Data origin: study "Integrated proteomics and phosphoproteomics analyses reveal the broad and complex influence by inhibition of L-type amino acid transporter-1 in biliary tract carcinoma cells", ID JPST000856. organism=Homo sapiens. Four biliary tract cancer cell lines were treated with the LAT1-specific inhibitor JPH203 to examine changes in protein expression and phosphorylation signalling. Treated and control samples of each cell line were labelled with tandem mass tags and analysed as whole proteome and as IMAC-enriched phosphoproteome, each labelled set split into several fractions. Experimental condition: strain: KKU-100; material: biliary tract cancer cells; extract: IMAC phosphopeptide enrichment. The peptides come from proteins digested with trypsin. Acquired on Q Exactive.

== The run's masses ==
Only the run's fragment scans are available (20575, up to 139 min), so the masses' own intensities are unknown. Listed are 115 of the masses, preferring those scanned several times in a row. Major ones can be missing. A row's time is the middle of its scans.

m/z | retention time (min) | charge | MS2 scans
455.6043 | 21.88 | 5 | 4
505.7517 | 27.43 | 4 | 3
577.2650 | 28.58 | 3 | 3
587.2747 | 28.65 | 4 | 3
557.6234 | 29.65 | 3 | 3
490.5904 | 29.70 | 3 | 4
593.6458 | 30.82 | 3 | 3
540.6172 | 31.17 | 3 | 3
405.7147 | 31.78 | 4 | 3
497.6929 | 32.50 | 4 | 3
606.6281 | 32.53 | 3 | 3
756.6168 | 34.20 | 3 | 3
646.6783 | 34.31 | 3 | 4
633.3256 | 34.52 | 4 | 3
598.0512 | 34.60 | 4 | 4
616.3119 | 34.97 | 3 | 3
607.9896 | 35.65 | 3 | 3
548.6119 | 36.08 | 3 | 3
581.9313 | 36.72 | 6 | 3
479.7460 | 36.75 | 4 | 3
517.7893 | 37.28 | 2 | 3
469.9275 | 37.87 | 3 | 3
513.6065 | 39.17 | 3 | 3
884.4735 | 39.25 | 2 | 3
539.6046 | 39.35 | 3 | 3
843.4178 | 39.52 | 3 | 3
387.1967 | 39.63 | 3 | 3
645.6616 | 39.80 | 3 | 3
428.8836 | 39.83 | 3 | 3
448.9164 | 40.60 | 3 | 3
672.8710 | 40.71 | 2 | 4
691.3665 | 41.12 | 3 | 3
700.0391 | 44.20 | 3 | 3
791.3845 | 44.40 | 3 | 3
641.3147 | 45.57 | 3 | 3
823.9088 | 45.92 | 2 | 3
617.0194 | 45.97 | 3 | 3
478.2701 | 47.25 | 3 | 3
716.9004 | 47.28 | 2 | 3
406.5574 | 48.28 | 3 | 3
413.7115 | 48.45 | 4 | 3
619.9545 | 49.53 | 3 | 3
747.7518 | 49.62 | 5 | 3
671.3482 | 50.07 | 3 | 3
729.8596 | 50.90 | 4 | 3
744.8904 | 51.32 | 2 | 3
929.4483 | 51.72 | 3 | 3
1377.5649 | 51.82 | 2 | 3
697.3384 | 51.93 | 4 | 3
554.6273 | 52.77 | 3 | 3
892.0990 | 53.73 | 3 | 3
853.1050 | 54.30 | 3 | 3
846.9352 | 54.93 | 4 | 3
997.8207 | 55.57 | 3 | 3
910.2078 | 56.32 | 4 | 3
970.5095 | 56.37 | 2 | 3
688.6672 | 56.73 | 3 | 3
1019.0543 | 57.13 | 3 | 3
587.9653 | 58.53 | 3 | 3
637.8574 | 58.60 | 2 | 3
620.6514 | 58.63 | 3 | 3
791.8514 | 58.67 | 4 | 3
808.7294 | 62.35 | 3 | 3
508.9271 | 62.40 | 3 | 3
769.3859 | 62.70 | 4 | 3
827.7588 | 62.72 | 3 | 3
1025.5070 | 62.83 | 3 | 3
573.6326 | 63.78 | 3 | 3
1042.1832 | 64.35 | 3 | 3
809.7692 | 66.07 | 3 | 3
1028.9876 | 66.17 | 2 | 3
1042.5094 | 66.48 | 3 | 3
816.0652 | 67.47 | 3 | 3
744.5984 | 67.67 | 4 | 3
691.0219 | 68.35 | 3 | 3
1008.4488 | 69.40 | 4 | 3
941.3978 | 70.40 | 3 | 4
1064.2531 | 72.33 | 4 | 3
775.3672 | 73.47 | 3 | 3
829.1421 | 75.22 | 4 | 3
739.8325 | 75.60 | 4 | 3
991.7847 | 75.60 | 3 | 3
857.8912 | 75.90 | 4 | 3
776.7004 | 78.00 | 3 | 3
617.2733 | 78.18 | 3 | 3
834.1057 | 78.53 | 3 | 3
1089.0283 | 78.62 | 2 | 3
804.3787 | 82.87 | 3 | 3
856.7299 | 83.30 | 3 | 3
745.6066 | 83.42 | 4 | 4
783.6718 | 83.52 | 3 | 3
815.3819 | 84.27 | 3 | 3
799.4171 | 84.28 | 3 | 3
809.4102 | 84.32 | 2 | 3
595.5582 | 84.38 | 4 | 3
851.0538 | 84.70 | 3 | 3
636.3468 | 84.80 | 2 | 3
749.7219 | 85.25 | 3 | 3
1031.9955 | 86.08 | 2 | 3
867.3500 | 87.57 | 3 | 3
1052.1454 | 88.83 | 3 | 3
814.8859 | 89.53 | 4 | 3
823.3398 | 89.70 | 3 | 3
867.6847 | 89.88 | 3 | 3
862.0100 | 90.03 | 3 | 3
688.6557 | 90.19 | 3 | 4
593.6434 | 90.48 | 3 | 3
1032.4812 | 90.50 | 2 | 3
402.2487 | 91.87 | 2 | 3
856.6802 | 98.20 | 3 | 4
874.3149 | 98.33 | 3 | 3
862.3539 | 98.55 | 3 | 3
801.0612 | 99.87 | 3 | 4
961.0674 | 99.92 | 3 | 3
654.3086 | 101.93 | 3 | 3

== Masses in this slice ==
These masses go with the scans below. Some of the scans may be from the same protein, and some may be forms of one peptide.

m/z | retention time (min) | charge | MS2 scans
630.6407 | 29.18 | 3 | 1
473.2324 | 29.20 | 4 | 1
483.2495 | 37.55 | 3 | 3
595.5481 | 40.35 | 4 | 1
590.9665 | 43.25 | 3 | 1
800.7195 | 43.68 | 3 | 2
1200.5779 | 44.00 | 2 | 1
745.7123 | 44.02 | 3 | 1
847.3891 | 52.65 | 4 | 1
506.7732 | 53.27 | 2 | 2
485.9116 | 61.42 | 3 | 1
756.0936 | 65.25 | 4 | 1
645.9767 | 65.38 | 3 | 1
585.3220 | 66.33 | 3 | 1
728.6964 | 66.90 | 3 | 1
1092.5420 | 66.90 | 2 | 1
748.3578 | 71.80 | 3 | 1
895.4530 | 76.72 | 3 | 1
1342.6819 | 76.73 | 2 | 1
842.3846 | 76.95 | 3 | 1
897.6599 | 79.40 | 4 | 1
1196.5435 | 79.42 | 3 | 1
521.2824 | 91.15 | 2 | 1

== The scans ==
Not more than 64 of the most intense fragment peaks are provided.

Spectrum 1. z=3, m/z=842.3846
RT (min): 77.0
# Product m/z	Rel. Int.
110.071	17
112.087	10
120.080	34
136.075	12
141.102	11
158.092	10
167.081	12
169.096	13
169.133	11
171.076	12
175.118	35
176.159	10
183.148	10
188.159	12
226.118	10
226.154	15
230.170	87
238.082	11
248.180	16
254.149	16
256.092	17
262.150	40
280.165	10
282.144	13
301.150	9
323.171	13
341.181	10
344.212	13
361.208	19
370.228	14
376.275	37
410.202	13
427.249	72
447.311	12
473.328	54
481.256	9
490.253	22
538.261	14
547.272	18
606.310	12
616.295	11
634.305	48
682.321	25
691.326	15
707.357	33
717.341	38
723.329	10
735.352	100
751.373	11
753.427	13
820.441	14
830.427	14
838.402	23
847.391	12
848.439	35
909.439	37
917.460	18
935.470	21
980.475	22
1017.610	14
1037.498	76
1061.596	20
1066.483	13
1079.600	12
Marked peaks:
R-NH3 immonium: 112.087
F immonium: 120.080
y1-NH3: 158.092
y1: 175.118
tag ion: 230.170
y2: 262.150
internal SNV: 301.150
b1: 361.208
b2: 490.253
y4: 538.261
b3: 547.272
a4: 606.310
b4-H2O: 616.295
b4: 634.305
a5: 707.357
b5-H2O: 717.341
b5: 735.352
y6: 751.373
a6: 820.441
b6-H2O: 830.427
y7: 838.402
b6: 848.439
y8: 909.439
b7-H2O: 917.460
b7: 935.470
y9: 980.475
y10: 1037.498
Best hit: (tmt)-MEGSTISSN(deam)GT(ph)LGAASNVFESR
Confidence: 60%
Close rivals: (tmt)-MEGSTISS(ph)NGTLGAASNVFESR as its M+1 isotope (prob. 15%); (tmt)-MEGSTISSNGT(ph)LGAASNVFESR as its M+1 isotope (prob. 15%)
Protein: Microtubule-actin cross-linking factor 1, isoforms 6/7 (MACF1, O94854)

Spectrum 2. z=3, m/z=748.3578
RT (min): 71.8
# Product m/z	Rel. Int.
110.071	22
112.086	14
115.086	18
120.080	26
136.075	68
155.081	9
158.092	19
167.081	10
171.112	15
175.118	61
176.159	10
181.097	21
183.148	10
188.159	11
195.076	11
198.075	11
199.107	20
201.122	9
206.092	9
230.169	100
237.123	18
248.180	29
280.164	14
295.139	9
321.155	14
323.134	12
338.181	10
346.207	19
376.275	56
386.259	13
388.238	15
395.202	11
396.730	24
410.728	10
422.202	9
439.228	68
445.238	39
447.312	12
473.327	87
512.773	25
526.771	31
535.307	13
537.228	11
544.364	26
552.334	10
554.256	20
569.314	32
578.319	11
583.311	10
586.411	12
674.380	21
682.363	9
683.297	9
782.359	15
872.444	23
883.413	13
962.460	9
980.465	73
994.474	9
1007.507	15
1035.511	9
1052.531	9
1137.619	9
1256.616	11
Marked peaks:
R-NH3 immonium: 112.086
F immonium: 120.080
Y immonium: 136.075
y1-NH3: 158.092
internal PT-CO: 171.112
y1: 175.118
internal PT-H2O: 181.097
internal PT: 199.107
internal TV: 201.122
tag ion: 230.169
y2-NH3: 321.155
y2: 338.181
b4++: 346.207
b2: 388.238
b5++: 410.728
y3-NH3: 422.202
y3: 439.228
b6-H3PO4++: 445.238
b7-H3PO4++: 526.771
b3: 535.307
y4-NH3: 537.228
y4: 554.256
b8-H3PO4++: 583.311
b4-NH3: 674.380
b10-H3PO4++: 682.363
y5: 683.297
y6: 782.359
y7: 883.413
y8-H2O: 962.460
y8: 980.465
b7-H3PO4: 1052.531
y10: 1256.616
Best hit: (tmt)-GTFRES(ph)YIPTVEDTYR
Confidence: 99%
Close rivals: nothing close
Protein: GTP-binding protein Di-Ras2 (DIRAS2, Q96HU8)

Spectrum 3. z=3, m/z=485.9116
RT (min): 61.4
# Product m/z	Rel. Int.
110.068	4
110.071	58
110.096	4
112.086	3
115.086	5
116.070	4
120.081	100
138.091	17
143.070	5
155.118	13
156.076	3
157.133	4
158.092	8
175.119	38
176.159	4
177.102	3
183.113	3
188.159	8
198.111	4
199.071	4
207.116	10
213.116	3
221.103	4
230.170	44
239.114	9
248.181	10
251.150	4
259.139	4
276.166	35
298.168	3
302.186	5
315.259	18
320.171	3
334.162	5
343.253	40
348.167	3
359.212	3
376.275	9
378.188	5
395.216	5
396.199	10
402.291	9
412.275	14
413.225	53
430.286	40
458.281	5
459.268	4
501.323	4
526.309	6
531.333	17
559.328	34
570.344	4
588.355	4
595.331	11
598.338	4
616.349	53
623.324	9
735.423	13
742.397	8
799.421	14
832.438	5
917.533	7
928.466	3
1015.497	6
Marked peaks:
H immonium: 110.071
R-NH3 immonium: 112.086
F immonium: 120.081
y1-NH3: 158.092
y1: 175.119
y3-H2O++: 198.111
y3++: 207.116
internal HT-H2O: 221.103
tag ion: 230.170
internal HT: 239.114
internal IH: 251.150
y2-NH3: 259.139
y2: 276.166
y5-H3PO4++: 298.168
a1: 315.259
b1: 343.253
y3-H2O: 395.216
y3-NH3: 396.199
a2: 402.291
b2-H2O: 412.275
y3: 413.225
b2: 430.286
y4: 526.309
a3: 531.333
b3: 559.328
a4: 588.355
y5-H3PO4: 595.331
b4-H2O: 598.338
b4: 616.349
y6-H3PO4: 742.397
y7-H3PO4: 799.421
b6-H3PO4: 832.438
y8-H3PO4: 928.466
y9-H3PO4: 1015.497
Best hit: (tmt)-LSEGFS(ph)IHTR
Confidence: 99%
Close rivals: nothing close
Protein: Proteasome subunit beta type-1 (PSMB1, P20618)

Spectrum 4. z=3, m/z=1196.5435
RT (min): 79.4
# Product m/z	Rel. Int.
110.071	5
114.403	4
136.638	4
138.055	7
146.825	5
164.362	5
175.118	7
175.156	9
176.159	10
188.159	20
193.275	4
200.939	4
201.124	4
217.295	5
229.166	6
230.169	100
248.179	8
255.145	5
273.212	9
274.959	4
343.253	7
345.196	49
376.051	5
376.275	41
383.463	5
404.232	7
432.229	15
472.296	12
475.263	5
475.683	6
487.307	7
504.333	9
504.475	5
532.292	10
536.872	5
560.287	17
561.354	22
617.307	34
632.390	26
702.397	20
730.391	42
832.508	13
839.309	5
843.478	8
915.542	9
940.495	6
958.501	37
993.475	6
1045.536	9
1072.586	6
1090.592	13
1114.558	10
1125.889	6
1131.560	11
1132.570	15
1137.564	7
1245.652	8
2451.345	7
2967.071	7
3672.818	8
Marked peaks:
internal SL: 201.124
tag ion: 230.169
b1: 345.196
y1: 376.275
a2: 404.232
b2: 432.229
y2-NH3: 487.307
y2: 504.333
a3: 532.292
b3: 560.287
y3: 561.354
b4: 617.307
y4: 632.390
a5: 702.397
b5: 730.391
y6: 832.508
b6: 843.478
b7-H2O: 940.495
b7: 958.501
b8: 1045.536
y8-H2O: 1072.586
y8: 1090.592
b9-H2O: 1114.558
b9: 1132.570
b10: 1245.652
Best hit: (tmt)-DSQGLLDSSLMASGTAS(ph)RS(ph)EDEESLAGQK(tmt)
Confidence: 20%
Close rivals: (tmt)-DSQGLLDSSLMAS(ph)GTASRS(ph)EDEESLAGQK(tmt) (prob. 20%); (tmt)-DSQGLLDSSLMAS(ph)GTAS(ph)RSEDEESLAGQK(tmt) (prob. 20%); (tmt)-DSQGLLDSSLMASGT(ph)ASRS(ph)EDEESLAGQK(tmt) (prob. 15%)
Protein: Microspherule protein 1 (MCRS1, Q96EZ8), if the peptide is right

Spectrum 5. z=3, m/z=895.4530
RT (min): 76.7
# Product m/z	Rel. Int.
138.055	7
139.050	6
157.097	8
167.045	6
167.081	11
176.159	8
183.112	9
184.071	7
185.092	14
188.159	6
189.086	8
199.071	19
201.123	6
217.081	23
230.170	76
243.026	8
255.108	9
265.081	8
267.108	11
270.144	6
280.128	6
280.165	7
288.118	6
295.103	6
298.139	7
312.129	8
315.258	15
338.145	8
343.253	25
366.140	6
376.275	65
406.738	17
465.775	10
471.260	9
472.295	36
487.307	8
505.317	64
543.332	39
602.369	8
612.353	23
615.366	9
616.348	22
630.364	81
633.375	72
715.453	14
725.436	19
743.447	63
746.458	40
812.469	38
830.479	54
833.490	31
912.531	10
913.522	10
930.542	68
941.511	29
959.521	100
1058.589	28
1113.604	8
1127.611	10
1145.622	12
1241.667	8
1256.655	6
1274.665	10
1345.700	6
Marked peaks:
internal PS-CO: 157.097
internal PS-H2O: 167.081
internal SL-H2O: 183.112
internal PS: 185.092
internal SE-CO: 189.086
internal SE-H2O: 199.071
internal SL: 201.123
internal SE: 217.081
tag ion: 230.170
internal EAS: 288.118
a1: 315.258
b1: 343.253
y1: 376.275
y6++: 465.775
b2: 472.295
y2-H2O: 487.307
y2: 505.317
b3: 543.332
a4: 602.369
b4-H2O: 612.353
y3-H2O: 615.366
y3-NH3: 616.348
b4: 630.364
y3: 633.375
a5: 715.453
b5-H2O: 725.436
b5: 743.447
y4: 746.458
b6-H2O: 812.469
b6: 830.479
y5: 833.490
y6-H2O: 912.531
y6-NH3: 913.522
y6: 930.542
b7-H2O: 941.511
b7: 959.521
b8: 1058.589
y8-H3PO4: 1113.604
b9-H2O: 1127.611
b9: 1145.622
y10-H3PO4: 1241.667
b10-H2O: 1256.655
b10: 1274.665
b11: 1345.700
Best hit: (tmt)-IEASLSEVSEAGAS(ph)NPSLQEK(tmt)
Confidence: 99%
Close rivals: nothing close
Protein: Microtubule-actin cross-linking factor 1, isoforms 6/7 (MACF1, O94854)

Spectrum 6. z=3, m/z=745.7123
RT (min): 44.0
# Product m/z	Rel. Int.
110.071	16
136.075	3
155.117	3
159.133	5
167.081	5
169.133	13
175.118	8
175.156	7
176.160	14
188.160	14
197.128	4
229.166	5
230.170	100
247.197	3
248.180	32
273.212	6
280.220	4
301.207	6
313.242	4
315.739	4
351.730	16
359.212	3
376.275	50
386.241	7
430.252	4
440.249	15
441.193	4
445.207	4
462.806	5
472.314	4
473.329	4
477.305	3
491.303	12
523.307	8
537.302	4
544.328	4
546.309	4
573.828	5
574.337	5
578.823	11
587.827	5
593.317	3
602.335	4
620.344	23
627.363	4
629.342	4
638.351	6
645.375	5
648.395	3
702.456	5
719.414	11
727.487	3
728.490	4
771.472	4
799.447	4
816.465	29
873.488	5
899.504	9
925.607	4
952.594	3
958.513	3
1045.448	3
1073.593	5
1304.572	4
Marked peaks:
tag ion: 230.170
b2++: 351.730
y1: 376.275
b3-H3PO4++: 386.241
internal TM(ox)PV: 445.207
y2: 491.303
b6-H3PO4++: 537.302
b7-H3PO4++: 587.827
y3-H2O: 602.335
y3: 620.344
b2: 702.456
y4: 719.414
b3-H3PO4: 771.472
y5: 816.465
y6-CH4SO: 899.504
b6-H3PO4: 1073.593
Best hit: (tmt)-K(tmt)DS(ph)SSQTM(ox)PVEDK(tmt)
Confidence: 85%
Close rivals: (tmt)-K(tmt)DSS(ph)SQTM(ox)PVEDK(tmt) (prob. 5%)
Protein: Cip1-interacting zinc finger protein (CIZ1, Q9ULV3)

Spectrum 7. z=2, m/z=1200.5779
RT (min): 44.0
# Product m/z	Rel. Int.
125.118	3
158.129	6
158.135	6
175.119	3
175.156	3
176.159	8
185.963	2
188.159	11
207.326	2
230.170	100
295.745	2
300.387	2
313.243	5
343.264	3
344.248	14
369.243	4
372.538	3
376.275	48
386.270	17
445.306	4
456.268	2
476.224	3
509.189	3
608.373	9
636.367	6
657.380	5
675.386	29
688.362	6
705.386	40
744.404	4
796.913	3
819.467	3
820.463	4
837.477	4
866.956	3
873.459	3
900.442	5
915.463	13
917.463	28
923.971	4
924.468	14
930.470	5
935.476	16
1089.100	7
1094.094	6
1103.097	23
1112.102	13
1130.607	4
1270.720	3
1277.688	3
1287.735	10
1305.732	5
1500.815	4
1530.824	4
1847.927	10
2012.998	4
Marked peaks:
tag ion: 230.170
y1: 376.275
b1: 386.270
a2: 445.306
b2-NH3: 456.268
a3: 608.373
b3: 636.367
y4-H2O: 657.380
y4: 675.386
b4-H3PO4: 705.386
y5-H3PO4: 744.404
y6-H3PO4: 873.459
b6-H3PO4: 917.463
y8-H3PO4: 1287.735
Best hit: (tmt)-RSYS(ph)PDGK(tmt)ES(ph)PSDK(tmt)
Confidence: 98%
Close rivals: nothing close
Protein: Matrin-3 (MATR3, P43243)

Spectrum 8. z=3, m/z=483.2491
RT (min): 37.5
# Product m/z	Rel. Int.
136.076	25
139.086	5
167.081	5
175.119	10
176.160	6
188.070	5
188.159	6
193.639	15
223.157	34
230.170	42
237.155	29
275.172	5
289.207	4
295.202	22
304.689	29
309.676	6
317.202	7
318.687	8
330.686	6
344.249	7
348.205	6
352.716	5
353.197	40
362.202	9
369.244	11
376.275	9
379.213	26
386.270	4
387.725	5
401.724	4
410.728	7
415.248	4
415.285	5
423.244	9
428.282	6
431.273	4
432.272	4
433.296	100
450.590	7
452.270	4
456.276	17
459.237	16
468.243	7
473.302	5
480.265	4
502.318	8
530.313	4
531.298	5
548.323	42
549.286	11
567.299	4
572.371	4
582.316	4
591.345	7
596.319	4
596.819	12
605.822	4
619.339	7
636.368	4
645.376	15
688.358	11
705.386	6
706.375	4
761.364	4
Against scan 7, this peptide measures about 952.42 Da lighter. Shared peaks include that scan's b1, b3 and y1.
Marked peaks:
Y immonium: 136.076
b1++: 193.639
tag ion: 230.170
b2++: 237.155
b3++: 318.687
b4-H3PO4++: 353.197
y1: 376.275
b1: 386.270
b5-H3PO4++: 401.724
y2-H2O: 415.285
y2: 433.296
parent-H3PO4+++: 450.590
b2-NH3: 456.276
b6-H3PO4++: 459.237
b2: 473.302
y3-H2O: 530.313
y3-NH3: 531.298
y3: 548.323
b3-NH3: 619.339
b3: 636.368
y4: 645.376
b4-H3PO4: 705.386
Best hit: (tmt)-RSYS(ph)PDGK(tmt)
Confidence: 99%
Close rivals: nothing close
Protein: Matrin-3 (MATR3, P43243)

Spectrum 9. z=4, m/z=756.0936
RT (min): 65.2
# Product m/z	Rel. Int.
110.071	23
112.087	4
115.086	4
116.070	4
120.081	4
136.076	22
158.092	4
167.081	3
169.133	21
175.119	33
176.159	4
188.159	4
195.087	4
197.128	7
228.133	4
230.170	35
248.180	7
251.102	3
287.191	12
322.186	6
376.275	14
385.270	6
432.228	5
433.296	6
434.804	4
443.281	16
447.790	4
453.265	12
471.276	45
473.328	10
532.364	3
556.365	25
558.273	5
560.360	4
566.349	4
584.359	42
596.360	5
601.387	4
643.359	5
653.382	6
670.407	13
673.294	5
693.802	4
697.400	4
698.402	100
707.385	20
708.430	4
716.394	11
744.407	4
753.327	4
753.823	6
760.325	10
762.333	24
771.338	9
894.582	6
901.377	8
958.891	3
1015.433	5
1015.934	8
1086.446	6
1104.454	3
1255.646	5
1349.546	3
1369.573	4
Marked peaks:
H immonium: 110.071
R-NH3 immonium: 112.087
Y immonium: 136.076
y1-NH3: 158.092
internal PV-CO: 169.133
y1: 175.119
internal HG: 195.087
internal PV: 197.128
internal LN: 228.133
tag ion: 230.170
b1: 287.191
a3: 443.281
b3-H2O: 453.265
b3: 471.276
a4: 556.365
b4-H2O: 566.349
b4: 584.359
a5: 670.407
y5: 673.294
y12-H3PO4++: 693.802
b5: 698.402
y6: 760.325
y13-H3PO4++: 762.333
y15-H3PO4++: 901.377
y16-H3PO4++: 958.891
y17-H3PO4++: 1015.433
y17-H3PO4++ isotope: 1015.934
y9-H2O: 1086.446
y9: 1104.454
Best hit: (tmt)-GPSLNPVLDYDHGS(ph)RSQESGYYDR
Confidence: 70%
Close rivals: (tmt)-GPSLNPVLDYDHGSRS(ph)QESGYYDR (prob. 25%)
Protein: Matrin-3 (MATR3, P43243)

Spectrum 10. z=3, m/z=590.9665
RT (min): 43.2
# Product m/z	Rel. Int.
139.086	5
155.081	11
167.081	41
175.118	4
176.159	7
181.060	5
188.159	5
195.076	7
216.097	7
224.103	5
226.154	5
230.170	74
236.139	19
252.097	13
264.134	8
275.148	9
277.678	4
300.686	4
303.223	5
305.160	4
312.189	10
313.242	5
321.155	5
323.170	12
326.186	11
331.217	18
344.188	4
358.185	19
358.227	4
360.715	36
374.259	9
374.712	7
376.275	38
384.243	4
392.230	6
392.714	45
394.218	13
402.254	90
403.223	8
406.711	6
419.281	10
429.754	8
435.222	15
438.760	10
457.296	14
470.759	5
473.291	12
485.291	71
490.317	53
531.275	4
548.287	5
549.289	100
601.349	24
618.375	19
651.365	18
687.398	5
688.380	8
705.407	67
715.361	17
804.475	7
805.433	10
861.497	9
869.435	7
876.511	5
Marked peaks:
internal PG: 155.081
internal SQ: 216.097
tag ion: 230.170
a1: 303.223
b1: 331.217
a2: 374.259
y1: 376.275
b2-H2O: 384.243
b2: 402.254
y2-NH3: 473.291
b3-CH4SO: 485.291
y2: 490.317
b3-H2O: 531.275
b3: 549.289
y3-NH3: 601.349
y3: 618.375
y4-H2O: 687.398
y4-NH3: 688.380
y4: 705.407
b5-H3PO4: 715.361
y5: 804.475
y6: 861.497
b7-H3PO4: 869.435
Best hit: (tmt)-TAM(ox)PS(ph)PGVSQNK(tmt)
Confidence: 99%
Close rivals: nothing close
Protein: B-cell CLL/lymphoma 9-like protein (BCL9L, Q86UU0)

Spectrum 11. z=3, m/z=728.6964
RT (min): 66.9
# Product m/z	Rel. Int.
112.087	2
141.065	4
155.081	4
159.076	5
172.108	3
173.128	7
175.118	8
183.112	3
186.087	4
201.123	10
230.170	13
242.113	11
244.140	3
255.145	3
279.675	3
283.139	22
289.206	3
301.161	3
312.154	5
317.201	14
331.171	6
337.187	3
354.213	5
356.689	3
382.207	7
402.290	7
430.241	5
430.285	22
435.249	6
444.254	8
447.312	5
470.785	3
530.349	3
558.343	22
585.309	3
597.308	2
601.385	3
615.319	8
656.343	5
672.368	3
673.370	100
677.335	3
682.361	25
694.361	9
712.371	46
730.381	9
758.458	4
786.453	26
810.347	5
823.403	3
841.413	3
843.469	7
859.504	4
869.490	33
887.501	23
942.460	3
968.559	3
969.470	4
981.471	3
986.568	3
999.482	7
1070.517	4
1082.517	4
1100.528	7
Marked peaks:
R-NH3 immonium: 112.087
internal TG-H2O: 141.065
internal PG: 155.081
internal TG: 159.076
internal TV-CO: 173.128
y1: 175.118
internal TV-H2O: 183.112
internal GQ: 186.087
internal TV: 201.123
tag ion: 230.170
y2-H3PO4: 244.140
internal PGQ: 283.139
a1: 289.206
b1: 317.201
y3-H3PO4: 331.171
y7-H3PO4++: 356.689
internal PGQV: 382.207
a2: 402.290
y4-H3PO4: 430.241
b2: 430.285
a3: 530.349
b3: 558.343
y6-H3PO4: 615.319
b4-NH3: 656.343
b4: 673.370
y7-H3PO4: 712.371
a5: 758.458
b5: 786.453
y7: 810.347
y8-H3PO4: 841.413
a6: 859.504
b6-H2O: 869.490
b6: 887.501
y9-H3PO4: 942.460
b7-H2O: 968.559
b7: 986.568
y10-H3PO4: 999.482
y11-H3PO4: 1100.528
Best hit: (tmt)-SIQDLTVTGTEPGQVSS(ph)R
Confidence: 80%
Close rivals: (tmt)-SIQDLTVTGTEPGQVS(ph)SR (prob. 15%)
Protein: Mitogen-activated protein kinase kinase kinase 7 (MAP3K7, O43318)

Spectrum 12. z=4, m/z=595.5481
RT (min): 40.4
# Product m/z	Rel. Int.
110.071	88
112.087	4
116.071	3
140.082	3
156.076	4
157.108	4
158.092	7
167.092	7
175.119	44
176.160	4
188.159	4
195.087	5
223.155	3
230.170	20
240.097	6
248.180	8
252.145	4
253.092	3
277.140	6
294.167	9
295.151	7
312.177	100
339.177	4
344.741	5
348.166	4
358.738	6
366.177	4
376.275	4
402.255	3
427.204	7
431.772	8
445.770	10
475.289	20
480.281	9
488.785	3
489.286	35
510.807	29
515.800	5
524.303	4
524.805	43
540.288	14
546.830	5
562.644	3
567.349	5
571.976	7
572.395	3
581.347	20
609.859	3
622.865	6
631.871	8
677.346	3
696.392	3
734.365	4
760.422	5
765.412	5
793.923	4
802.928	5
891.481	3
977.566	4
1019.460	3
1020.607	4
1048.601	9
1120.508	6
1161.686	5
Marked peaks:
H immonium: 110.071
R-NH3 immonium: 112.087
y1-H2O: 157.108
y1-NH3: 158.092
internal GH-CO: 167.092
y1: 175.119
internal GH: 195.087
tag ion: 230.170
internal DH: 253.092
y2-H2O: 294.167
y2-NH3: 295.151
y2: 312.177
y5++: 339.177
b2++: 358.738
internal HLD: 366.177
b3++: 402.255
y3: 427.204
b4++: 445.770
b5-H2O++: 480.281
b5++: 489.286
b6-H2O++: 515.800
b6++: 524.805
y4: 540.288
b7++: 581.347
b8-H2O++: 622.865
b8++: 631.871
y5: 677.346
b9++: 696.392
y6: 734.365
b12-H3PO4++: 802.928
b5: 977.566
y9-H3PO4: 1019.460
a6: 1020.607
b6: 1048.601
y10-H3PO4: 1120.508
b7: 1161.686
Best hit: (tmt)-K(tmt)ESSSALTESS(ph)GHLDHR
Confidence: 55%
Close rivals: (tmt)-K(tmt)ESSSALTES(ph)SGHLDHR (prob. 40%)
Protein: Microtubule-actin cross-linking factor 1, isoforms 6/7 (MACF1, O94854)

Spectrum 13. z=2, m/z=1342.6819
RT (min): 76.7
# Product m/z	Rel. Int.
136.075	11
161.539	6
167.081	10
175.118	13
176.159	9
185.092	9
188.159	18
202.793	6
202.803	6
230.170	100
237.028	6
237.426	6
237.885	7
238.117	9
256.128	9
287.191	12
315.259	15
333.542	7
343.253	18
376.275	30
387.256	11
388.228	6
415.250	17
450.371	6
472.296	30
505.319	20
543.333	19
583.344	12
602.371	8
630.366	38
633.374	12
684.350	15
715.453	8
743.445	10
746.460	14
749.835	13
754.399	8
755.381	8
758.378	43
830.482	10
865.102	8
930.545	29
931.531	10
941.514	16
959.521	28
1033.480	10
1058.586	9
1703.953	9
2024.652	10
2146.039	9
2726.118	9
Same neutral mass as scan 5, at another charge and at about the same time. A modification may sit on another residue here, which would move the fragments between the two sites. Recurring here: that scan's b6, b7, b8, y1, y2, y3, y4 and y6.
Marked peaks:
tag ion: 230.170
a1: 315.259
b1: 343.253
y1: 376.275
b2: 472.296
y2: 505.319
b3: 543.333
a4: 602.371
b4: 630.366
y3: 633.374
a5: 715.453
b5: 743.445
y4: 746.460
b6: 830.482
y6: 930.545
a7: 931.531
b7-H2O: 941.514
b7: 959.521
b8: 1058.586
Best hit: (tmt)-IEASLSEVS(ph)EAGASNPSLQEK(tmt)
Confidence: 70%
Close rivals: (tmt)-IEASLSEVSEAGAS(ph)NPSLQEK(tmt) (prob. 25%)
Protein: Microtubule-actin cross-linking factor 1, isoforms 6/7 (MACF1, O94854)

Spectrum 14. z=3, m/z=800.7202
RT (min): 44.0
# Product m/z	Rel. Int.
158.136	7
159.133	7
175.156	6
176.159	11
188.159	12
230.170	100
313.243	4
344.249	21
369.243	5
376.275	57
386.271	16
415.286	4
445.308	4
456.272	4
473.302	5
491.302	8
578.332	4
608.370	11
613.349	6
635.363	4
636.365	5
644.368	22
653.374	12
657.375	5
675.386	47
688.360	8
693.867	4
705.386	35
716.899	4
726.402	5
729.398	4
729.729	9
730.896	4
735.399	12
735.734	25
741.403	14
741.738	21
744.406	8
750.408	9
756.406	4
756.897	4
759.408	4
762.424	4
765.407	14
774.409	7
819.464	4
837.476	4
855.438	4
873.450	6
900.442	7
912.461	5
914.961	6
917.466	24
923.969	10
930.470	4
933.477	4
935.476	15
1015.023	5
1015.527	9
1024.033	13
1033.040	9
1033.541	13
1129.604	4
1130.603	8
The same neutral mass as scan 7, at another charge and at about the same time. Recurring here: scan 7's b1, b3, y1 and y4.
Marked peaks:
tag ion: 230.170
y1: 376.275
b1: 386.271
a2: 445.308
b2-NH3: 456.272
b2: 473.302
y2: 491.302
y3: 578.332
a3: 608.370
b3: 636.365
y8-H3PO4++: 644.368
y4-H2O: 657.375
y4: 675.386
b4-H3PO4: 705.386
b9-H3PO4++: 730.896
y5-H3PO4: 744.406
y10-H3PO4++: 750.408
internal PDGK(tmt)E: 756.406
y6-H3PO4: 873.450
b6-H3PO4: 917.466
Best hit: (tmt)-RSYS(ph)PDGK(tmt)ES(ph)PSDK(tmt)
Confidence: 99%
Close rivals: nothing close
Protein: Matrin-3 (MATR3, P43243)

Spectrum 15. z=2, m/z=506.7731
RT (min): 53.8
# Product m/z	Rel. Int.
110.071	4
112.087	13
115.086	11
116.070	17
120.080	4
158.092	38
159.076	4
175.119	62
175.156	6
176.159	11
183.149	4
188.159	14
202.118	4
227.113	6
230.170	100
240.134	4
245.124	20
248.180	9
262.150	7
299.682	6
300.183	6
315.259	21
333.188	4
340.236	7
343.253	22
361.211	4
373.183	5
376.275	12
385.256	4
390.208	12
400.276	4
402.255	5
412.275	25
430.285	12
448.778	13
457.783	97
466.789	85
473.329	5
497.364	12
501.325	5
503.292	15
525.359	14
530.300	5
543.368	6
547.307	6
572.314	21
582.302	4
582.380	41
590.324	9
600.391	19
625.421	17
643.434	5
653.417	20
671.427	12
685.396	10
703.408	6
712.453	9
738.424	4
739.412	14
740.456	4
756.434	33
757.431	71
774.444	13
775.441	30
Marked peaks:
R-NH3 immonium: 112.087
y1-NH3: 158.092
y1: 175.119
tag ion: 230.170
y2-NH3: 245.124
y2: 262.150
a1: 315.259
y3: 333.188
b1: 343.253
y4-NH3: 373.183
y4: 390.208
b2-H3PO4: 412.275
parent-H3PO4++: 457.783
y5: 503.292
b3-H3PO4: 525.359
y6-H3PO4: 572.314
b4-H3PO4: 582.380
b5-H3PO4: 653.417
Best hit: (tmt)-LS(ph)LGASR
Confidence: 85%
Close rivals: (tmt)-IS(ph)LGASR (prob. 15%)
Protein: Mitogen-activated protein kinase kinase kinase 7 (MAP3K7, O43318) (or a close relative)

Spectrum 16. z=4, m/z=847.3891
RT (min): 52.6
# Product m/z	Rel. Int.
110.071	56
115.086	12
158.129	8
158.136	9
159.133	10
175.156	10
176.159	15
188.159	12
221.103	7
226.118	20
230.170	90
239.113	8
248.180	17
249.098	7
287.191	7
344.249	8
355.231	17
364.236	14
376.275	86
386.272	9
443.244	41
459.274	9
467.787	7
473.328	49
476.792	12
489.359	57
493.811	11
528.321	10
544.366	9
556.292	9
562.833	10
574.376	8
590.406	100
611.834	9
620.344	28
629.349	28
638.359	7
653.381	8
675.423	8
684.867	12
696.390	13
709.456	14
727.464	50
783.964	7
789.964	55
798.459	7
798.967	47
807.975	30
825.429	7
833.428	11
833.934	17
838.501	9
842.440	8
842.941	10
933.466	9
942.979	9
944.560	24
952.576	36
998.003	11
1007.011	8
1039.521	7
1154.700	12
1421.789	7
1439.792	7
Marked peaks:
H immonium: 110.071
tag ion: 230.170
y3-NH3++: 287.191
y4-H2O++: 355.231
y4++: 364.236
y1: 376.275
b1: 386.272
y6-H2O++: 467.787
y6++: 476.792
y2: 489.359
b4++: 493.811
b5-H3PO4++: 528.321
y3: 590.406
y4-H2O: 709.456
y4: 727.464
y5-NH3: 838.501
y6: 952.576
Best hit: (tmt)-RK(tmt)NES(ph)S(ph)DEIS(ph)DAEQM(ox)PQHTLK(tmt)
Confidence: 55%
Close rivals: nothing close
Protein: Chromodomain-helicase-DNA-binding protein 9 (CHD9, Q3L8U1), if the peptide is right

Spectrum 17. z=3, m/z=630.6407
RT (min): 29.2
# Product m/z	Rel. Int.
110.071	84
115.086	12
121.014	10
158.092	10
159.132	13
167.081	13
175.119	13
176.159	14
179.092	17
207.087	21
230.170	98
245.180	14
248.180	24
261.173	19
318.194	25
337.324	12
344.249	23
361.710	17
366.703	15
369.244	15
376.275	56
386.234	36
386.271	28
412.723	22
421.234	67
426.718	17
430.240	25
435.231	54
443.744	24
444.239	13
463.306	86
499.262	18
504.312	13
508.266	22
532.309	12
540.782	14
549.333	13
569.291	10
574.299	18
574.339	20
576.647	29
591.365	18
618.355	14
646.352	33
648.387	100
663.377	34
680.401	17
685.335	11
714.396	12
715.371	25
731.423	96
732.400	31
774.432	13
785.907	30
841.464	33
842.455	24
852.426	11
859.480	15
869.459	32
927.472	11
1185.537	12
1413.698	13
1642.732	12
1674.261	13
Marked peaks:
H immonium: 110.071
tag ion: 230.170
b4-H3PO4++: 366.703
y1: 376.275
b1: 386.271
b5-H3PO4++: 435.231
y2: 463.306
b6-H3PO4++: 499.262
b2-NH3: 532.309
b2: 549.333
y3-NH3: 574.339
y3: 591.365
b3-NH3: 646.352
y4: 648.387
b3: 663.377
y5-CH4SO: 731.423
b4-H3PO4: 732.400
y6-CH4SO: 859.480
b5-H3PO4: 869.459
Best hit: (tmt)-RYNS(ph)HQM(ox)GQSK(tmt)
Confidence: 99%
Close rivals: nothing close
Protein: F-box only protein 38 (FBXO38, Q6PIJ6)

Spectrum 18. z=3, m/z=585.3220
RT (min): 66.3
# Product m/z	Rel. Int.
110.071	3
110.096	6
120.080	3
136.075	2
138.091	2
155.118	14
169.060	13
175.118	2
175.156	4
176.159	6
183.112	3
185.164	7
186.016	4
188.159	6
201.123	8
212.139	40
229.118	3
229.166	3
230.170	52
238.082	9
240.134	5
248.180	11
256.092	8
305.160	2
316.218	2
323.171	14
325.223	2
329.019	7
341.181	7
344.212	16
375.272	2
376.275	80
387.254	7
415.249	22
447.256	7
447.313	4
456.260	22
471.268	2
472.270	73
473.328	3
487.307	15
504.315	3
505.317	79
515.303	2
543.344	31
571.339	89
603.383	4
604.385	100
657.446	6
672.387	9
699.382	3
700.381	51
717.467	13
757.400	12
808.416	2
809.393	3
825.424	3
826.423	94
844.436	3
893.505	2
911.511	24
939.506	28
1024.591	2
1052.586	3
Marked peaks:
internal VE-CO: 201.123
internal VE: 229.118
tag ion: 230.170
a1: 316.218
b1: 344.212
y1: 376.275
a2: 387.254
b2: 415.249
b3: 472.270
y2-H2O: 487.307
y2: 505.317
a4: 543.344
b4: 571.339
y3: 604.385
a5: 672.387
b5: 700.381
y4: 717.467
b6: 757.400
b7-H3PO4: 826.423
b8-H3PO4: 939.506
b9-H3PO4: 1052.586
Best hit: (tmt)-NAGVEGS(ph)LIVEK(tmt)
Confidence: 99%
Close rivals: nothing close
Protein: 60 kDa heat shock protein, mitochondrial (HSPD1, P10809)

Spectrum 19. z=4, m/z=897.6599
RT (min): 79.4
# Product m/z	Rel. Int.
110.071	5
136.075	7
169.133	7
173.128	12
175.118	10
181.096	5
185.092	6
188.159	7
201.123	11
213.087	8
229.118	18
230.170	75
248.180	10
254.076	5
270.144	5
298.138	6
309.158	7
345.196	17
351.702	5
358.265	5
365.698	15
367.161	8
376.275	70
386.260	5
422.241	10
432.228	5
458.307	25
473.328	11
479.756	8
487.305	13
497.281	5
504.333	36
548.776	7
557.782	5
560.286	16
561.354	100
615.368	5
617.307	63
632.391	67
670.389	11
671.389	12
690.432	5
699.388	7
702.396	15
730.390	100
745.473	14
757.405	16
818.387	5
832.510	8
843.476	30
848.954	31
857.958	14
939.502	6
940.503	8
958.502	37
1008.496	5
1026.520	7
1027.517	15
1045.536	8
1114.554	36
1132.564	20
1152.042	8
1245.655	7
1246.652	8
Marked peaks:
internal SL-CO: 173.128
internal SL: 201.123
internal LD: 229.118
tag ion: 230.170
b1: 345.196
y1-H2O: 358.265
y1: 376.275
b2: 432.228
y2-NH3: 487.305
y2: 504.333
b3: 560.286
y3: 561.354
y4-NH3: 615.368
b4: 617.307
y4: 632.391
a5: 702.396
b5: 730.390
y5: 745.473
y6: 832.510
b6: 843.476
b7: 958.502
b8-H2O: 1027.517
b8: 1045.536
b9-H2O: 1114.554
b9: 1132.564
b10: 1245.655
b10 isotope: 1246.652
Best hit: (tmt)-DSQGLLDSSLMAS(ph)GTAS(ph)RSEDEESLAGQK(tmt)
Confidence: 20%
Close rivals: (tmt)-DSQGLLDSSLMASGTAS(ph)RS(ph)EDEESLAGQK(tmt) (prob. 20%); (tmt)-DSQGLLDSSLMAS(ph)GTASRS(ph)EDEESLAGQK(tmt) (prob. 20%); (tmt)-DSQGLLDSSLMAS(ph)GT(ph)ASRSEDEESLAGQK(tmt) (prob. 15%)
Protein: Microspherule protein 1 (MCRS1, Q96EZ8), if the peptide is right

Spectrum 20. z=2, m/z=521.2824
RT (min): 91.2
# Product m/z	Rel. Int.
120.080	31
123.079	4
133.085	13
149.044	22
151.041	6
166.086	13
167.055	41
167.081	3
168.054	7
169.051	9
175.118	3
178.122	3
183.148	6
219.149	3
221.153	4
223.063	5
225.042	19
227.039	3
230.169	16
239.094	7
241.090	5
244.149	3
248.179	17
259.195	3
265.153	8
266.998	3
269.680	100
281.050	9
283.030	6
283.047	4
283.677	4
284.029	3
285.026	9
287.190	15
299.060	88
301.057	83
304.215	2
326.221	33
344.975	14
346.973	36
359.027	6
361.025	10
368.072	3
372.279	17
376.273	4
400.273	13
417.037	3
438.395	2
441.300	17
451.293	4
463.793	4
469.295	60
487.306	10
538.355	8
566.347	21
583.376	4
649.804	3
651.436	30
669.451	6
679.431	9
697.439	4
Marked peaks: none
Best hit: none found

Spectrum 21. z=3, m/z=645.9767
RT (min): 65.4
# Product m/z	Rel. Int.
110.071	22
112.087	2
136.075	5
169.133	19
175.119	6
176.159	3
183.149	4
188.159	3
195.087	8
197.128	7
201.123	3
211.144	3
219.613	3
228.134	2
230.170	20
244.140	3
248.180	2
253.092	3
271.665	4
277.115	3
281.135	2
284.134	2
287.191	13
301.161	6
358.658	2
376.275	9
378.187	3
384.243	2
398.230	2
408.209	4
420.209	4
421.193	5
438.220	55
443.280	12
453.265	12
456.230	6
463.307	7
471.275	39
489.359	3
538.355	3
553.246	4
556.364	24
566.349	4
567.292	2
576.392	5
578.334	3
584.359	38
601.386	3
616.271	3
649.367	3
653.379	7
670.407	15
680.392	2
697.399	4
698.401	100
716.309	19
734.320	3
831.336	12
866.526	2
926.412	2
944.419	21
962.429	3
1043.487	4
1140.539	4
Marked peaks:
H immonium: 110.071
R-NH3 immonium: 112.087
Y immonium: 136.075
internal PV-CO: 169.133
y1: 175.119
internal HG: 195.087
internal PV: 197.128
internal SL: 201.123
y4-H3PO4++: 219.613
internal LN: 228.134
tag ion: 230.170
y2-H3PO4: 244.140
internal DH: 253.092
b1: 287.191
y3-H3PO4: 301.161
y6-H3PO4++: 358.658
b2: 384.243
y4-H3PO4: 438.220
a3: 443.280
b3-H2O: 453.265
b3: 471.275
y5-H3PO4: 553.246
a4: 556.364
b4-H2O: 566.349
b4: 584.359
a5: 670.407
b5-H2O: 680.392
b5: 698.401
y6-H3PO4: 716.309
y7-H3PO4: 831.336
y8-H3PO4: 944.419
y9-H3PO4: 1043.487
y10-H3PO4: 1140.539
Best hit: (tmt)-GPSLNPVLDYDHGS(ph)R
Confidence: 99%
Close rivals: nothing close
Protein: Matrin-3 (MATR3, P43243)

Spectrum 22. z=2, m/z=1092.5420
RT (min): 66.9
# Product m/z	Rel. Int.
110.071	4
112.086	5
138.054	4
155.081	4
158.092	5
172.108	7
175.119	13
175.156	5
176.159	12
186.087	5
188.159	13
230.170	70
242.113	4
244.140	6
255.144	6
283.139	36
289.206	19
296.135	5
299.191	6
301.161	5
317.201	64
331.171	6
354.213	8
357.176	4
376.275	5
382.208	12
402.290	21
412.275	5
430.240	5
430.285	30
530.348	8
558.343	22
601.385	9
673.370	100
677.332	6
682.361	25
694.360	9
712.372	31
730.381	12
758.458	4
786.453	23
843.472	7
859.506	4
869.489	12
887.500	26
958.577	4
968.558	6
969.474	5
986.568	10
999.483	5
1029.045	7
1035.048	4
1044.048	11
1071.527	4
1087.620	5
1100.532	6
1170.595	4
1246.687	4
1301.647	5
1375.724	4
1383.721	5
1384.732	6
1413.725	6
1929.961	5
Marked peaks:
R-NH3 immonium: 112.086
internal PG: 155.081
y1-NH3: 158.092
y1: 175.119
internal GQ: 186.087
tag ion: 230.170
y2-H3PO4: 244.140
internal PGQ: 283.139
a1: 289.206
b1: 317.201
y3-H3PO4: 331.171
internal IQD: 357.176
internal PGQV: 382.208
a2: 402.290
b2-H2O: 412.275
y4-H3PO4: 430.240
b2: 430.285
a3: 530.348
b3: 558.343
b4: 673.370
y7-H3PO4: 712.372
a5: 758.458
b5: 786.453
a6: 859.506
b6-H2O: 869.489
b6: 887.500
a7: 958.577
b7-H2O: 968.558
b7: 986.568
y10-H3PO4: 999.483
b8: 1087.620
y11-H3PO4: 1100.532
y14-H3PO4: 1413.725
Best hit: (tmt)-SIQDLTVTGTEPGQVSS(ph)R
Confidence: 90%
Close rivals: (tmt)-SIQDLTVTGTEPGQVS(ph)SR (prob. 5%)
Protein: Mitogen-activated protein kinase kinase kinase 7 (MAP3K7, O43318)

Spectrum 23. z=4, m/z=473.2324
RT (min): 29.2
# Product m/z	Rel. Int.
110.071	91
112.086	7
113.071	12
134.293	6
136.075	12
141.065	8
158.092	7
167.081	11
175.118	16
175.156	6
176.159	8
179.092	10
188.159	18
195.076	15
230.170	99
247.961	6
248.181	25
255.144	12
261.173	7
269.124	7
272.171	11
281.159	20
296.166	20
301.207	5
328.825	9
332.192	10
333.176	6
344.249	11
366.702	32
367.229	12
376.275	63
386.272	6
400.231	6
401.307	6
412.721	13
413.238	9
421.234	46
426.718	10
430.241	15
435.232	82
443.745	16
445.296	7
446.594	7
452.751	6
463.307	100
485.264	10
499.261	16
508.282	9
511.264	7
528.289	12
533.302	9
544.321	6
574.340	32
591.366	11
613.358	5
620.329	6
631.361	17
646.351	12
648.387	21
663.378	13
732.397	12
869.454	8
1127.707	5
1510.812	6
Same neutral mass as scan 17, at another charge and at about the same time. Recurring here: that scan's b1, b3, y1, y2, y3 and y4.
Marked peaks:
H immonium: 110.071
R-NH3 immonium: 112.086
Y immonium: 136.075
tag ion: 230.170
b3++: 332.192
b4-H3PO4++: 366.702
y1: 376.275
b1: 386.272
b5-H3PO4++: 435.232
y2-H2O: 445.296
y2: 463.307
b6-H3PO4++: 499.261
y3-NH3: 574.340
y3: 591.366
y4-NH3: 631.361
b3-NH3: 646.351
y4: 648.387
b3: 663.378
b4-H3PO4: 732.397
b5-H3PO4: 869.454
Best hit: (tmt)-RYNS(ph)HQM(ox)GQSK(tmt)
Confidence: 99%
Close rivals: nothing close
Protein: F-box only protein 38 (FBXO38, Q6PIJ6)

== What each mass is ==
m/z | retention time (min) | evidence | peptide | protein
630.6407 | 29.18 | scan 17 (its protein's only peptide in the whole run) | (tmt)-RYNS(ph)HQM(ox)GQSK(tmt) | FBXO38 (rests on one peptide)
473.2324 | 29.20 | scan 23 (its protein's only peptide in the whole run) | (tmt)-RYNS(ph)HQM(ox)GQSK(tmt) | FBXO38 (rests on one peptide)
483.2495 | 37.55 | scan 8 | (tmt)-RSYS(ph)PDGK(tmt) | MATR3
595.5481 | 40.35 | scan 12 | (tmt)-K(tmt)ESSSALTESS(ph)GHLDHR (site uncertain) | MACF1
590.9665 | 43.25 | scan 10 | (tmt)-TAM(ox)PS(ph)PGVSQNK(tmt) | BCL9L
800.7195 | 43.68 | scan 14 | (tmt)-RSYS(ph)PDGK(tmt)ES(ph)PSDK(tmt) | MATR3
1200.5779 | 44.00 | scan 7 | (tmt)-RSYS(ph)PDGK(tmt)ES(ph)PSDK(tmt) | MATR3
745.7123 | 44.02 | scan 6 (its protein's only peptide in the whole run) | (tmt)-K(tmt)DS(ph)SSQTM(ox)PVEDK(tmt) (site uncertain) | CIZ1 (rests on one peptide)
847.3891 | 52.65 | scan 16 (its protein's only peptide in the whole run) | (tmt)-RK(tmt)NES(ph)S(ph)DEIS(ph)DAEQM(ox)PQHTLK(tmt) (uncertain) | CHD9, if the peptide is right (rests on one peptide)
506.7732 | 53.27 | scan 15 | (tmt)-LS(ph)LGASR | MAP3K7 (or a close relative)
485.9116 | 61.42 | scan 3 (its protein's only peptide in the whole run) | (tmt)-LSEGFS(ph)IHTR | PSMB1 (rests on one peptide)
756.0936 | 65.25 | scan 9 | (tmt)-GPSLNPVLDYDHGS(ph)RSQESGYYDR (site uncertain) | MATR3
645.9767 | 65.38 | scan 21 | (tmt)-GPSLNPVLDYDHGS(ph)R | MATR3
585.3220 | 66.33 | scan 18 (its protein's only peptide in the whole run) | (tmt)-NAGVEGS(ph)LIVEK(tmt) | HSPD1 (rests on one peptide)
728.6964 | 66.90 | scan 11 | (tmt)-SIQDLTVTGTEPGQVSS(ph)R (site uncertain) | MAP3K7
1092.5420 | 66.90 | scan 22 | (tmt)-SIQDLTVTGTEPGQVSS(ph)R (site uncertain) | MAP3K7
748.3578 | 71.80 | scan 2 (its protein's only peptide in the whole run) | (tmt)-GTFRES(ph)YIPTVEDTYR | DIRAS2 (rests on one peptide)
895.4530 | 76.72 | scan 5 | (tmt)-IEASLSEVSEAGAS(ph)NPSLQEK(tmt) | MACF1
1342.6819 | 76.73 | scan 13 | (tmt)-IEASLSEVS(ph)EAGASNPSLQEK(tmt) (site uncertain) | MACF1
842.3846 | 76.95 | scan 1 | (tmt)-MEGSTISSN(deam)GT(ph)LGAASNVFESR (modification uncertain) | MACF1
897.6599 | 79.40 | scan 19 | (tmt)-DSQGLLDSSLMAS(ph)GTAS(ph)RSEDEESLAGQK(tmt) (only a guess) | MCRS1, if the peptide is right
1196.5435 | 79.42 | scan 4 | (tmt)-DSQGLLDSSLMASGTAS(ph)RS(ph)EDEESLAGQK(tmt) (only a guess) | MCRS1, if the peptide is right
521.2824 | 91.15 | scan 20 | unknown | -

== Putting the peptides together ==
- Scans 1, 5, 12 and 13: 3 peptides of Microtubule-actin cross-linking factor 1, isoforms 6/7 (MACF1, O94854). These scans cover residues 65-86 and 148-185 of its 3515 residues.
- Scans 7, 8, 9, 14 and 21: 4 peptides of Matrin-3 (MATR3, P43243). These scans cover residues 193-216 and 595-608 of its 847 residues.
- Scans 11, 15 and 22: 2 peptides of Mitogen-activated protein kinase kinase kinase 7 (MAP3K7, O43318). These scans cover residues 366-372 and 439-456 of its 606 residues. 1 of the peptides could also come from a close relative.